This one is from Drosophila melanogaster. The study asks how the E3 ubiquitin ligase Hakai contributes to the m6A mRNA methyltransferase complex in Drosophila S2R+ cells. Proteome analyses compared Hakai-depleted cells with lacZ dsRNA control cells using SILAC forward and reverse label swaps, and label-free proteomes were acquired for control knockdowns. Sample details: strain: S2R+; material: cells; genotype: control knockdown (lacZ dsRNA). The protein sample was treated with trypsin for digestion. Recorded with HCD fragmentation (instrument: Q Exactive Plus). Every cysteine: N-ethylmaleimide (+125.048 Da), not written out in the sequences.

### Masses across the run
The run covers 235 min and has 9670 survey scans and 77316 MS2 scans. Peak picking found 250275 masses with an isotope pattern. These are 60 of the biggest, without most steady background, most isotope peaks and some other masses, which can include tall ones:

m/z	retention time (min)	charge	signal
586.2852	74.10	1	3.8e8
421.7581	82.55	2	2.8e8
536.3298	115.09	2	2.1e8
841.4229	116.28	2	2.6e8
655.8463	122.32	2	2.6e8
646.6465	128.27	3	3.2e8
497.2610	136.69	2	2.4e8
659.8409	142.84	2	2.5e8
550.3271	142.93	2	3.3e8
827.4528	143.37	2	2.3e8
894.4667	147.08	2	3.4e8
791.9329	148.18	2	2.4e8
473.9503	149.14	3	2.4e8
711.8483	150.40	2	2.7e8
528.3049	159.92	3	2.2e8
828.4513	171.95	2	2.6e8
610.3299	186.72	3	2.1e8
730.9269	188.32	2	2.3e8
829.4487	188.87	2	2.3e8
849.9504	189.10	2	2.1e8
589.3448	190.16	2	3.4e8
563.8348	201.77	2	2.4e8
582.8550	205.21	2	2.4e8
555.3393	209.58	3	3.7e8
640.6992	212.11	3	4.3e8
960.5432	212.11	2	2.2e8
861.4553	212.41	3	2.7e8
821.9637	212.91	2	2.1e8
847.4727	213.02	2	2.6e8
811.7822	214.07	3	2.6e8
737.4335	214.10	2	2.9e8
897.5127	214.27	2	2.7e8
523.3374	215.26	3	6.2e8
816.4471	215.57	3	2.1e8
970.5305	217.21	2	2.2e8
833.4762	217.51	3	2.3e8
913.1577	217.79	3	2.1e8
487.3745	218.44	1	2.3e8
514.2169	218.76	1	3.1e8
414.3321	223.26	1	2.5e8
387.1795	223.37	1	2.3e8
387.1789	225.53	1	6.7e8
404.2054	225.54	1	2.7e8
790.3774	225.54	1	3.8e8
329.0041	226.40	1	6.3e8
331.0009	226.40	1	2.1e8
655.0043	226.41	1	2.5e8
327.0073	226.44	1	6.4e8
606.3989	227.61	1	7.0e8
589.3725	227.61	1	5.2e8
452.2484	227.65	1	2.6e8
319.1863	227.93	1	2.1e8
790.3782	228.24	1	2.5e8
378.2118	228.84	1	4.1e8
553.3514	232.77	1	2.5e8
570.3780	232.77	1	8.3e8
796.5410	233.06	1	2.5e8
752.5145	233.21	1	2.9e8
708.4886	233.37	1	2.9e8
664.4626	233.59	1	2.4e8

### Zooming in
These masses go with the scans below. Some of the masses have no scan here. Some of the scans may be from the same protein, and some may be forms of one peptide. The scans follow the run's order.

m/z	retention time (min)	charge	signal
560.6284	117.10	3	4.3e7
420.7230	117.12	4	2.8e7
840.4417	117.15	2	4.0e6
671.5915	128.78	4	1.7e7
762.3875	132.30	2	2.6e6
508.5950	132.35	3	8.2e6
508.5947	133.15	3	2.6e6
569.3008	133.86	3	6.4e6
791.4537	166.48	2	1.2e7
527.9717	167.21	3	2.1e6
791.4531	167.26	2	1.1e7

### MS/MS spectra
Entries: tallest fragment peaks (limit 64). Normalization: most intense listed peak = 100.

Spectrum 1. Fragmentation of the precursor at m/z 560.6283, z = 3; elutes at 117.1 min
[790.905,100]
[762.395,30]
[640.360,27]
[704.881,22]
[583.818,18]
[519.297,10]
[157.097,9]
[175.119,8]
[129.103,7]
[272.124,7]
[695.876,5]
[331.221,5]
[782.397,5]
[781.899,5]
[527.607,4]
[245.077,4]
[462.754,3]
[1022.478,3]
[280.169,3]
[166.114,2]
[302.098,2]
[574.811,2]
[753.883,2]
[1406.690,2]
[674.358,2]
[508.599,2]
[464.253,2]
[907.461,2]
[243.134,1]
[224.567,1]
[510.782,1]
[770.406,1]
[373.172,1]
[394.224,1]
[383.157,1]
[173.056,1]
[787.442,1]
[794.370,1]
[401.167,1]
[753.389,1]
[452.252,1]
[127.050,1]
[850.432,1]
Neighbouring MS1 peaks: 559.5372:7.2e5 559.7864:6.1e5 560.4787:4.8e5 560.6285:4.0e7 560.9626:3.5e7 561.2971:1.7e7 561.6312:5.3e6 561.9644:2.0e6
Match: VGDELELHIDVERR - 99%
Protein: Alanine--tRNA ligase, cytoplasmic (AlaRS, Q9VLM8)
What each peak is:
175.12	y1
331.22	y2
166.11	y2++
280.17	y4++
674.36	y5
787.44	y6
394.22	y6++
462.75	y7++
519.30	y8++
583.82	y9++
640.36	y10++
704.88	y11++
762.40	y12++
508.60	y12+++
790.91	y13++
527.61	y13+++
157.10	b2
272.12	b3
401.17	b4
753.39	b13++
510.78	y8-NH3++
574.81	y9-H2O++
695.88	y11-H2O++
753.88	y12-NH3++
781.90	y13-H2O++
782.40	y13-NH3++
383.16	b4-H2O
129.10	a2
373.17	a4
173.06	GD internal
243.13	EL internal
245.08	DE internal
302.10	GDE internal

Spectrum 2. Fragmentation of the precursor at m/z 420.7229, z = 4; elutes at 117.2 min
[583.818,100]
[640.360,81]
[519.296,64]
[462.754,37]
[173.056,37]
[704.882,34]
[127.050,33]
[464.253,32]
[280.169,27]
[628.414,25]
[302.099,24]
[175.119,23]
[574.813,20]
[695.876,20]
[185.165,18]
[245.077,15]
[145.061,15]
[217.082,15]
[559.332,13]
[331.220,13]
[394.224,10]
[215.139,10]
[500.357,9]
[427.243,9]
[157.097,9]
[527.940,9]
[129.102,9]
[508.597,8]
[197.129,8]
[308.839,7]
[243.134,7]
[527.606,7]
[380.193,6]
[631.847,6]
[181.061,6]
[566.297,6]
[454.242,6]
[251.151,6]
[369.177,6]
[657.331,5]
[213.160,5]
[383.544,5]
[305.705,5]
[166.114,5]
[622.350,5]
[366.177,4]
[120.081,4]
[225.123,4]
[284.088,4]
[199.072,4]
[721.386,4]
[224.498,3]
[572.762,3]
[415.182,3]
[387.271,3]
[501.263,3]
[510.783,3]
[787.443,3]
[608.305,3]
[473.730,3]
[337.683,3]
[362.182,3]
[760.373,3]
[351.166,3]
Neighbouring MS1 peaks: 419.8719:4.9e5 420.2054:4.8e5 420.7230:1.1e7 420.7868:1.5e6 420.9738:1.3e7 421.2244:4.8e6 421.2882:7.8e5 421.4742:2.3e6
The same neutral mass as scan 1, at another charge and at about the same time. The peaks in common include that scan's y6++, y7++, y8++, y9++, y10++, y11++, y12+++ and y13+++.
Match: VGDELELHIDVERR - 99%
Protein: Alanine--tRNA ligase, cytoplasmic (AlaRS, Q9VLM8)
What each peak is:
175.12	y1
331.22	y2
166.11	y2++
559.33	y4
280.17	y4++
337.68	y5++
787.44	y6
394.22	y6++
462.75	y7++
308.84	y7+++
519.30	y8++
583.82	y9++
640.36	y10++
427.24	y10+++
704.88	y11++
508.60	y12+++
527.61	y13+++
157.10	b2
657.33	y5-NH3
454.24	y7-NH3++
510.78	y8-NH3++
574.81	y9-H2O++
631.85	y10-NH3++
695.88	y11-H2O++
129.10	a2
145.06	GD-CO internal
173.06	GD internal
215.14	EL-CO internal
217.08	DE-CO internal
225.12	EL-H2O internal
243.13	EL internal
245.08	DE internal
251.15	LH internal
284.09	GDE-H2O internal
302.10	GDE internal
362.18	ELH-H2O internal
366.18	HID internal
380.19	ELH internal
415.18	GDEL internal
527.94	y13+++ iso1

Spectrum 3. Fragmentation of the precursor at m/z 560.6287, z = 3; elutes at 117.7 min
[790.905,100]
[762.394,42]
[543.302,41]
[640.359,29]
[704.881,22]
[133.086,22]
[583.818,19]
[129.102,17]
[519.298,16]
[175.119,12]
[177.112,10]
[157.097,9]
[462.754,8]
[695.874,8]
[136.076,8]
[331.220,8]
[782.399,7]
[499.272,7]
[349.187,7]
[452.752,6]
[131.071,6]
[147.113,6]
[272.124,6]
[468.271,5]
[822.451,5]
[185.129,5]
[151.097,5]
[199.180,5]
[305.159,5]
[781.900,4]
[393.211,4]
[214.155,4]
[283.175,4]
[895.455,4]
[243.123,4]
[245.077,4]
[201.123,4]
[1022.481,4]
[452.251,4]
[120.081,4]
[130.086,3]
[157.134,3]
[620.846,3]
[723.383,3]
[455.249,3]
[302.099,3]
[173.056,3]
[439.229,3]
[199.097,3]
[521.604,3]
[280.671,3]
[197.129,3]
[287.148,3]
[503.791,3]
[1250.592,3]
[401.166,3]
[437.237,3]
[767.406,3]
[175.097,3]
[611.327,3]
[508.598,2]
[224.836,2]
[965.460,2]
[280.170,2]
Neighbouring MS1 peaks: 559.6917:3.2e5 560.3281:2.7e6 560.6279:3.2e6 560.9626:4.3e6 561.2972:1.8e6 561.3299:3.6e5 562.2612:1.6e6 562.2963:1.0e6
Same precursor as scan 1. Shared peaks include scan 1's y7++, y8++, y9++, y10++, y11++, y12++, y12+++ and y13++.
Match: VGDELELHIDVERR - 99%
Protein: Alanine--tRNA ligase, cytoplasmic (AlaRS, Q9VLM8)
What each peak is:
175.12	y1
331.22	y2
280.17	y4++
462.75	y7++
519.30	y8++
583.82	y9++
640.36	y10++
704.88	y11++
762.39	y12++
508.60	y12+++
790.91	y13++
157.10	b2
272.12	b3
401.17	b4
695.87	y11-H2O++
781.90	y13-H2O++
782.40	y13-NH3++
129.10	a2
173.06	GD internal
245.08	DE internal
302.10	GDE internal

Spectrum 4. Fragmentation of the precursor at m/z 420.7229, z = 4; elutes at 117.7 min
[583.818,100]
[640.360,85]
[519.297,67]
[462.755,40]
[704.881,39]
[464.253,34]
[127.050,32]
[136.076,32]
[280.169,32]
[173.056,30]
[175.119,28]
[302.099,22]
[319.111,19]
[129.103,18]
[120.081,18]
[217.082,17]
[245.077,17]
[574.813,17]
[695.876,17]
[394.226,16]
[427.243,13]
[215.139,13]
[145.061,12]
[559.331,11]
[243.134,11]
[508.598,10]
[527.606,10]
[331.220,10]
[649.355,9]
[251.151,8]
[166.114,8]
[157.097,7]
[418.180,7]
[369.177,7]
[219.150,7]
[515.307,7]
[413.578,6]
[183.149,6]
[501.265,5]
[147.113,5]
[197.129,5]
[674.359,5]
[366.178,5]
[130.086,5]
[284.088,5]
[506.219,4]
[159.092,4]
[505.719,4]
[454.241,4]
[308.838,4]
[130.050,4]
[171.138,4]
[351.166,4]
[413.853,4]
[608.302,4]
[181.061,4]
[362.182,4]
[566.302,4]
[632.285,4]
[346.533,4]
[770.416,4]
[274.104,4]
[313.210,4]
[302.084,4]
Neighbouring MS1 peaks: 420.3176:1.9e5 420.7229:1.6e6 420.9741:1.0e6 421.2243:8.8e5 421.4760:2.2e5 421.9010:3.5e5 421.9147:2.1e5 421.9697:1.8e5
The same precursor as scan 2 and at about the same time. The peaks in common include that scan's y7+++, y8++, y9++, y10++, y10+++, y11++, y12+++ and y13+++.
Match: VGDELELHIDVERR - 99%
Protein: Alanine--tRNA ligase, cytoplasmic (AlaRS, Q9VLM8)
What each peak is:
175.12	y1
331.22	y2
166.11	y2++
559.33	y4
280.17	y4++
674.36	y5
394.23	y6++
462.76	y7++
308.84	y7+++
519.30	y8++
346.53	y8+++
583.82	y9++
640.36	y10++
427.24	y10+++
704.88	y11++
508.60	y12+++
527.61	y13+++
157.10	b2
313.21	y2-H2O
770.42	y6-NH3
454.24	y7-NH3++
574.81	y9-H2O++
695.88	y11-H2O++
129.10	a2
145.06	GD-CO internal
173.06	GD internal
215.14	EL-CO internal
217.08	DE-CO internal
243.13	EL internal
245.08	DE internal
251.15	LH internal
284.09	GDE-H2O internal
302.10	GDE internal
366.18	HID internal

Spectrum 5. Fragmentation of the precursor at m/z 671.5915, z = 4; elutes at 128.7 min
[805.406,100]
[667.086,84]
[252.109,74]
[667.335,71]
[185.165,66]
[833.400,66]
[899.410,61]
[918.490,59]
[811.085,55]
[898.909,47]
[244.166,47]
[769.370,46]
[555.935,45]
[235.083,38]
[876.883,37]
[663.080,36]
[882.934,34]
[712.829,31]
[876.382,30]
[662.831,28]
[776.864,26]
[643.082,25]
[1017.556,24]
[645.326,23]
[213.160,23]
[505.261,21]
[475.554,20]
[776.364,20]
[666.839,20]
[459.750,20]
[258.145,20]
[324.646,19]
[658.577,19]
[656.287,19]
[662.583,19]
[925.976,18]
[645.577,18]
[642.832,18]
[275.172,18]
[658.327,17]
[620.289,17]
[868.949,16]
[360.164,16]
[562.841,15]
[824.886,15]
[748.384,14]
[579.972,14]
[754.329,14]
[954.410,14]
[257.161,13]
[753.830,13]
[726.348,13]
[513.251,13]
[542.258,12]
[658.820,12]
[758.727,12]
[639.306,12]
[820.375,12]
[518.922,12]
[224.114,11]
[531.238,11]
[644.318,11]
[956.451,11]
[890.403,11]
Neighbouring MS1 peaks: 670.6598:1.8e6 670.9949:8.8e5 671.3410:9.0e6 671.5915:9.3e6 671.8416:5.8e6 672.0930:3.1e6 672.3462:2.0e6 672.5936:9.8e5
Match: NHSATHALNHCLLQVLGKDTEQK picked at isotope +1 - 99%
Protein: Alanine--tRNA ligase, cytoplasmic (AlaRS, Q9VLM8)
What each peak is:
275.17	y2
505.26	y4
620.29	y5
748.38	y6
805.41	y7
918.49	y8
459.75	y8++
1017.56	y9
868.95	y14++
925.98	y15++
811.09	y21+++
642.83	y22++++
252.11	b2
324.65	b6++
360.16	b7++
542.26	b10++
656.29	b11++
712.83	b12++
475.55	b12+++
769.37	b13++
513.25	b13+++
833.40	b14++
555.94	b14+++
882.93	b15++
257.16	y2-H2O
258.15	y2-NH3
235.08	b2-NH3
824.89	b14-NH3++
224.11	a2
666.84	prec-H2O++++
667.09	prec-NH3++++
185.17	VL-CO internal
213.16	VL internal
643.08	y22++++ iso1
667.34	prec-NH3++++ iso1

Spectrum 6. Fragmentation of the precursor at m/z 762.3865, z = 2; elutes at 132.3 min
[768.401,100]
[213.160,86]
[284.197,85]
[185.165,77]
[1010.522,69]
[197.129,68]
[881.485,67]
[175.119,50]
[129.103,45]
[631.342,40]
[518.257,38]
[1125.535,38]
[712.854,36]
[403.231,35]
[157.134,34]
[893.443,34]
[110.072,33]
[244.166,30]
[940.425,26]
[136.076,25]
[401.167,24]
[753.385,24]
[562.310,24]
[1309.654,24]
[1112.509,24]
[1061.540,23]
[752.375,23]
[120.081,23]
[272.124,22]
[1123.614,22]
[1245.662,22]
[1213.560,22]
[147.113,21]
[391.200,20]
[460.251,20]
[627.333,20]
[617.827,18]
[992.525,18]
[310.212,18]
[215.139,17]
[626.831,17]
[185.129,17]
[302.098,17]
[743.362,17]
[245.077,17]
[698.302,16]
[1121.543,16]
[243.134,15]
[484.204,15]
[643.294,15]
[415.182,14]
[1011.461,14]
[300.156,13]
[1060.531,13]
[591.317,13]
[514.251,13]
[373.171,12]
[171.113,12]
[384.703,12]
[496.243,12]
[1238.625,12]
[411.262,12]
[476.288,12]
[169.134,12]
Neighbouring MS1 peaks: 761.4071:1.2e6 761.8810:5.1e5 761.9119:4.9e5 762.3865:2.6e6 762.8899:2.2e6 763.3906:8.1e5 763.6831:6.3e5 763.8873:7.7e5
Against scan 2, the neutral mass is about 156.10 Da lighter. The peaks in common include that scan's y1. Shifted by that mass, divided by the ion's charge: scan 2's y4 to 403.23 (y3 here), y6 to 631.34 (y5 here), y7++ to 384.70 (y6++ here), y10++ to 562.31 (y9++ here), y11++ to 626.83 (y10++ here).
Match: VGDELELHIDVER - 99%
Protein: Alanine--tRNA ligase, cytoplasmic (AlaRS, Q9VLM8)
What each peak is:
175.12	y1
403.23	y3
518.26	y4
631.34	y5
768.40	y6
384.70	y6++
881.49	y7
1010.52	y8
1123.61	y9
562.31	y9++
626.83	y10++
712.85	y12++
272.12	b3
401.17	b4
514.25	b5
643.29	b6
893.44	b8
1121.54	b10
992.53	y8-H2O
617.83	y10-H2O++
496.24	b5-H2O
129.10	a2
373.17	a4
753.39	prec-H2O++
215.14	EL-CO internal
243.13	EL internal
245.08	DE internal
302.10	GDE internal
415.18	GDEL internal
110.07	Imm-H
627.33	y10++ iso1

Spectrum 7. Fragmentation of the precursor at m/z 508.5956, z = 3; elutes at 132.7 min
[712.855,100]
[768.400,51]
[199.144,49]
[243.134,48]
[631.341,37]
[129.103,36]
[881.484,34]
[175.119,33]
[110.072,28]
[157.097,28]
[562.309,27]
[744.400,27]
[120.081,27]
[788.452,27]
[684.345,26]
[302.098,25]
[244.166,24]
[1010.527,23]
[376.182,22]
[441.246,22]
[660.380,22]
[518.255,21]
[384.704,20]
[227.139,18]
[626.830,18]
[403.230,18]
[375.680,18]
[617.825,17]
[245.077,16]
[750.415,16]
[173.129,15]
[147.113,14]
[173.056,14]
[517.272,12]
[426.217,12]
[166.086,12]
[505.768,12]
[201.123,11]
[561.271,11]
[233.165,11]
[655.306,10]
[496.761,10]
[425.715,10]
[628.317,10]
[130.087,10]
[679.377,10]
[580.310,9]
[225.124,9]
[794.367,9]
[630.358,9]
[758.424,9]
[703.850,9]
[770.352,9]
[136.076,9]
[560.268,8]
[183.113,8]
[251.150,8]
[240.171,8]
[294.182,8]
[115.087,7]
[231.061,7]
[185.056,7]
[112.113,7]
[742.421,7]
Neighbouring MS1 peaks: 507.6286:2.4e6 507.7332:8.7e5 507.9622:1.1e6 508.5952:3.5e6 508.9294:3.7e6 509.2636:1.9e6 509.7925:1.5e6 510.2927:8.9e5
Same neutral mass as scan 6, at another charge and at about the same time. The peaks in common include scan 6's y5, y6, y6++, y7, y8, y9++, y10++ and y12++.
Match: VGDELELHIDVER - 99%
Protein: Alanine--tRNA ligase, cytoplasmic (AlaRS, Q9VLM8)
What each peak is:
175.12	y1
403.23	y3
518.26	y4
631.34	y5
768.40	y6
384.70	y6++
881.48	y7
441.25	y7++
1010.53	y8
505.77	y8++
562.31	y9++
626.83	y10++
684.35	y11++
712.86	y12++
157.10	b2
496.76	y8-H2O++
617.83	y10-H2O++
703.85	y12-H2O++
129.10	a2
173.06	GD internal
225.12	EL-H2O internal
243.13	EL internal
245.08	DE internal
251.15	LH internal
302.10	GDE internal
110.07	Imm-H

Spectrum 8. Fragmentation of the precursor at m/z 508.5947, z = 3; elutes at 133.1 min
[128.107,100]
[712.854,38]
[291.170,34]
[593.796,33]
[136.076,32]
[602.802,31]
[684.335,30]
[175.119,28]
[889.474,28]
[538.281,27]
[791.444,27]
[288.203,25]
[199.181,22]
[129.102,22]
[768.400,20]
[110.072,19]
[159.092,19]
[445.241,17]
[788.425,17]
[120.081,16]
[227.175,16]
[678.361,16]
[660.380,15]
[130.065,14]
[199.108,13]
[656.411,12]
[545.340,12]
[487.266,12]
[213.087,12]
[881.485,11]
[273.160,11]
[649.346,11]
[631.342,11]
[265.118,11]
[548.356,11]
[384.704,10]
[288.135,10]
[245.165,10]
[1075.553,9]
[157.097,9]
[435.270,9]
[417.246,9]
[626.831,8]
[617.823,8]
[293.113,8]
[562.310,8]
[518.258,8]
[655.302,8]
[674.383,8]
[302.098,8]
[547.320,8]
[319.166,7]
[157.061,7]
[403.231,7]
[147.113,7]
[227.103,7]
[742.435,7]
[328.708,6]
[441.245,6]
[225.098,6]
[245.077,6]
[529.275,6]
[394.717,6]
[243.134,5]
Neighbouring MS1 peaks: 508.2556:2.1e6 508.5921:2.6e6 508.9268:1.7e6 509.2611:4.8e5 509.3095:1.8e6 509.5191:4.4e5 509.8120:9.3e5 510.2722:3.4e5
Same precursor as scan 7 and at about the same time. Shared peaks include scan 7's y5, y6, y6++, y7, y7++, y9++, y10++ and y12++.
Match: VGDELELHIDVER - 99%
Protein: Alanine--tRNA ligase, cytoplasmic (AlaRS, Q9VLM8)
What each peak is:
175.12	y1
403.23	y3
518.26	y4
631.34	y5
768.40	y6
384.70	y6++
881.49	y7
441.25	y7++
562.31	y9++
626.83	y10++
712.85	y12++
157.10	b2
617.82	y10-H2O++
129.10	a2
302.10	GDE internal
110.07	Imm-H

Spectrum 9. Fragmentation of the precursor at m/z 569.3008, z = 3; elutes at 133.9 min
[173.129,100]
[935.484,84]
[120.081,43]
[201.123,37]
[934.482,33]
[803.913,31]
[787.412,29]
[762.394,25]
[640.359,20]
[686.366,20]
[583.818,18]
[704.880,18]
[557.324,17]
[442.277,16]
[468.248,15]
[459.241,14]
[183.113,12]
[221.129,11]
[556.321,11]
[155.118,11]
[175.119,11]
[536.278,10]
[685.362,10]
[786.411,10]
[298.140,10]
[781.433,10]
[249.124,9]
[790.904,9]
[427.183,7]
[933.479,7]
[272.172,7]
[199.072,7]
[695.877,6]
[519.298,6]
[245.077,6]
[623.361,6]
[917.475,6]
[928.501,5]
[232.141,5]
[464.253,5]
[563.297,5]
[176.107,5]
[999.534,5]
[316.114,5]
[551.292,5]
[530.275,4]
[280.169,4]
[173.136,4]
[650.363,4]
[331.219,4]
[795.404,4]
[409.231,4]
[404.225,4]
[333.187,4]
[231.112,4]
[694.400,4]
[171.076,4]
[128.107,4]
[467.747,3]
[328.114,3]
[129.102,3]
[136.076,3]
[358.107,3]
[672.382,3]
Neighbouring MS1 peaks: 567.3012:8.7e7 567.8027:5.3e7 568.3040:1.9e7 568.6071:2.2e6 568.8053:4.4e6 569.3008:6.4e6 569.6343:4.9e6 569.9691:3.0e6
Against scan 3, this peptide measures about 26.02 Da heavier. Recurring here: that scan's y2, y4++, y8++, y9++, y10++, y11++, y12++ and y13++. Shifted by that mass: scan 3's b2 to 183.11, b3 to 298.14, b4 to 427.18.
Match: (+26.02)-VGDELELHIDVERR - 70%; alternatively none of these - 30%
Protein: Alanine--tRNA ligase, cytoplasmic (AlaRS, Q9VLM8), if the peptide is right
What each peak is:
175.12	y1
331.22	y2
280.17	y4++
519.30	y8++
583.82	y9++
640.36	y10++
704.88	y11++
762.39	y12++
790.90	y13++
183.11	b2
298.14	b3
427.18	b4
695.88	y11-H2O++
155.12	a2
563.30	prec-H2O+++

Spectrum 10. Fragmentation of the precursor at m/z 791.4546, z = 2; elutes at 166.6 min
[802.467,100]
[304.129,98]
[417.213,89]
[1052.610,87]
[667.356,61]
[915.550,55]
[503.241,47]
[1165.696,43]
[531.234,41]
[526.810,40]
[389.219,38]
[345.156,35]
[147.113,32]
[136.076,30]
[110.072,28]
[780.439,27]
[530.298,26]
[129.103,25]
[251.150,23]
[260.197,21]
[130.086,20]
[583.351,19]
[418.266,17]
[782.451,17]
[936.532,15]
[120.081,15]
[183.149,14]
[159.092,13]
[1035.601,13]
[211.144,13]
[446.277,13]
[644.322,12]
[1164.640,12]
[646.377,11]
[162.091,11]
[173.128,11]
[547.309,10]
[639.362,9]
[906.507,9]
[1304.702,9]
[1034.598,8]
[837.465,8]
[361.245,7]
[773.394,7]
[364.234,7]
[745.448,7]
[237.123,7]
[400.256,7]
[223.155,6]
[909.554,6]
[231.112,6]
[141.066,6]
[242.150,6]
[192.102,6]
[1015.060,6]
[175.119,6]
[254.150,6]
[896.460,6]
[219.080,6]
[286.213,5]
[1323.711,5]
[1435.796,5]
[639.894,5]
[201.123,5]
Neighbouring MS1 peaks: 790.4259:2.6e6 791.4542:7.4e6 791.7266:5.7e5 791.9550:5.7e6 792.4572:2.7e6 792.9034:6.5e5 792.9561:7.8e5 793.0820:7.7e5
Match: (+26.02)-GGYILHIGVVEGTLK - 85%; alternatively none of these - 15%
Protein: Alanine--tRNA ligase, cytoplasmic (AlaRS, Q9VLM8)
What each peak is:
147.11	y1
260.20	y2
361.25	y3
418.27	y4
547.31	y5
646.38	y6
745.45	y7
802.47	y8
915.55	y9
1052.61	y10
526.81	y10++
1165.70	y11
583.35	y11++
639.89	y12++
141.07	b2
304.13	b3
417.21	b4
530.30	b5
667.36	b6
780.44	b7
837.47	b8
936.53	b9
1035.60	b10
1164.64	b11
1435.80	b14
129.10	y1-H2O
130.09	y1-NH3
400.26	y4-H2O
1034.60	y10-H2O
1304.70	b13-H2O
389.22	a4
639.36	a6
782.45	prec-H2O++
223.16	LH-CO internal
251.15	LH internal
364.23	ILH internal
110.07	Imm-H
136.08	Imm-Y

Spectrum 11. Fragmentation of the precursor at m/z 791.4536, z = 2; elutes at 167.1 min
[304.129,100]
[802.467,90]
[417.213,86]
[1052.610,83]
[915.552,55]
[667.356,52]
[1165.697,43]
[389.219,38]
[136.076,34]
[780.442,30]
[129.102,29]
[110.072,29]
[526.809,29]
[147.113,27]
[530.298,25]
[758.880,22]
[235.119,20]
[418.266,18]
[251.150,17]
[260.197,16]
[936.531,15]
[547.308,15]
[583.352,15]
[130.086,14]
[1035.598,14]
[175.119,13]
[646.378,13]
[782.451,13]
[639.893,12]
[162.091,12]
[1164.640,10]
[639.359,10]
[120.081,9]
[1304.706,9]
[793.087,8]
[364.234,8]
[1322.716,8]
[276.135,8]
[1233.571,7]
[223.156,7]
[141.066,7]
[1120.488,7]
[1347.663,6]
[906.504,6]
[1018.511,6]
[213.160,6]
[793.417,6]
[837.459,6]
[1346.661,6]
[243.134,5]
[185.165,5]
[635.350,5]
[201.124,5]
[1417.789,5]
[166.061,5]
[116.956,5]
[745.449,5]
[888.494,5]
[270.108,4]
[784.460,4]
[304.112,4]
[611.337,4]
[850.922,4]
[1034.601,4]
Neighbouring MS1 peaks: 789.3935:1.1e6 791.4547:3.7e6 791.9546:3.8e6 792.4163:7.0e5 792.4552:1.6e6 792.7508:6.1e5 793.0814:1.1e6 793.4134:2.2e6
The same precursor as scan 10 and at about the same time. The peaks in common include scan 10's y7, y8, y9, y10, y10++, y11, y11++ and y12++.
Match: (+26.02)-GGYILHIGVVEGTLK - 85%; alternatively none of these - 15%
Protein: Alanine--tRNA ligase, cytoplasmic (AlaRS, Q9VLM8)
What each peak is:
147.11	y1
260.20	y2
418.27	y4
547.31	y5
646.38	y6
745.45	y7
802.47	y8
915.55	y9
1052.61	y10
526.81	y10++
1165.70	y11
583.35	y11++
639.89	y12++
141.07	b2
304.13	b3
417.21	b4
530.30	b5
667.36	b6
780.44	b7
837.46	b8
936.53	b9
1035.60	b10
1164.64	b11
611.34	b12++
1322.72	b13
129.10	y1-H2O
130.09	y1-NH3
784.46	y8-H2O
1034.60	y10-H2O
1304.71	b13-H2O
1417.79	b14-H2O
276.14	a3
389.22	a4
639.36	a6
782.45	prec-H2O++
223.16	LH-CO internal
251.15	LH internal
364.23	ILH internal
110.07	Imm-H
136.08	Imm-Y

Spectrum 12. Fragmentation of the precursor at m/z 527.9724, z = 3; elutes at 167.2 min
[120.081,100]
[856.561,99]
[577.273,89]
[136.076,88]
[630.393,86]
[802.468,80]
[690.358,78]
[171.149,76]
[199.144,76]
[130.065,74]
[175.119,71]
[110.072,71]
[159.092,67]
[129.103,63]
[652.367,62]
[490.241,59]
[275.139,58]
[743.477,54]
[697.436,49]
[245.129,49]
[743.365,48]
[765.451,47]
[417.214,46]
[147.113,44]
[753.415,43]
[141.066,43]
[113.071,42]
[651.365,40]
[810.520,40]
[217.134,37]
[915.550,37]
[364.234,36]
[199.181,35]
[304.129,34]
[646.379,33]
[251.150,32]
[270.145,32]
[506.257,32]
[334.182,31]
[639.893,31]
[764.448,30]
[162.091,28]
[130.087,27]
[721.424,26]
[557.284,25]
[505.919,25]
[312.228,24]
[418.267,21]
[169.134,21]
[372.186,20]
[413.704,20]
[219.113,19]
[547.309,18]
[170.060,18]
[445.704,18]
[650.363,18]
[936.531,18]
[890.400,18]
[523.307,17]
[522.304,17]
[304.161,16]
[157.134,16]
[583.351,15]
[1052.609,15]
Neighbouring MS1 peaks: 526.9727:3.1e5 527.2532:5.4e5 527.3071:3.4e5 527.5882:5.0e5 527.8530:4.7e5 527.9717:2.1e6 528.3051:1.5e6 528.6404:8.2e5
Same neutral mass as scan 10, in a different charge state. Recurring here: that scan's y4, y5, y6, y8, y9, y10, y11++ and y12++.
Match: (+26.02)-GGYILHIGVVEGTLK - 85%; alternatively none of these - 15%
Protein: Alanine--tRNA ligase, cytoplasmic (AlaRS, Q9VLM8)
What each peak is:
147.11	y1
418.27	y4
547.31	y5
646.38	y6
802.47	y8
915.55	y9
1052.61	y10
583.35	y11++
639.89	y12++
721.42	y13++
141.07	b2
304.13	b3
417.21	b4
334.18	b6++
936.53	b9
129.10	y1-H2O
130.09	y1-NH3
113.07	a2
364.23	ILH internal
110.07	Imm-H
136.08	Imm-Y

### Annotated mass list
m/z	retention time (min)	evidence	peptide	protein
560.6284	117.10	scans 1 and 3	VGDELELHIDVERR	AlaRS
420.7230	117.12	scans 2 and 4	VGDELELHIDVERR	AlaRS
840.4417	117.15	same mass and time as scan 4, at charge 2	VGDELELHIDVERR	AlaRS
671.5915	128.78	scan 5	NHSATHALNHCLLQVLGKDTEQK picked at isotope +1	AlaRS
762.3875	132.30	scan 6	VGDELELHIDVER	AlaRS
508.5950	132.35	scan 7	VGDELELHIDVER	AlaRS
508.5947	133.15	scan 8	VGDELELHIDVER	AlaRS
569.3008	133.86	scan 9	(+26.02)-VGDELELHIDVERR (uncertain)	AlaRS, if the peptide is right
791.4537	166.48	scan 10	(+26.02)-GGYILHIGVVEGTLK	AlaRS
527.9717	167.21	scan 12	(+26.02)-GGYILHIGVVEGTLK	AlaRS
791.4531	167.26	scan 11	(+26.02)-GGYILHIGVVEGTLK	AlaRS

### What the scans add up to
- Scans 1, 2, 3, 4, 5, 6, 7, 8, 10, 11 and 12: 4 peptides of Alanine--tRNA ligase, cytoplasmic (AlaRS, Q9VLM8). These scans cover residues 569-597 and 603-625 of its 966 residues. Scan 9 may belong here too.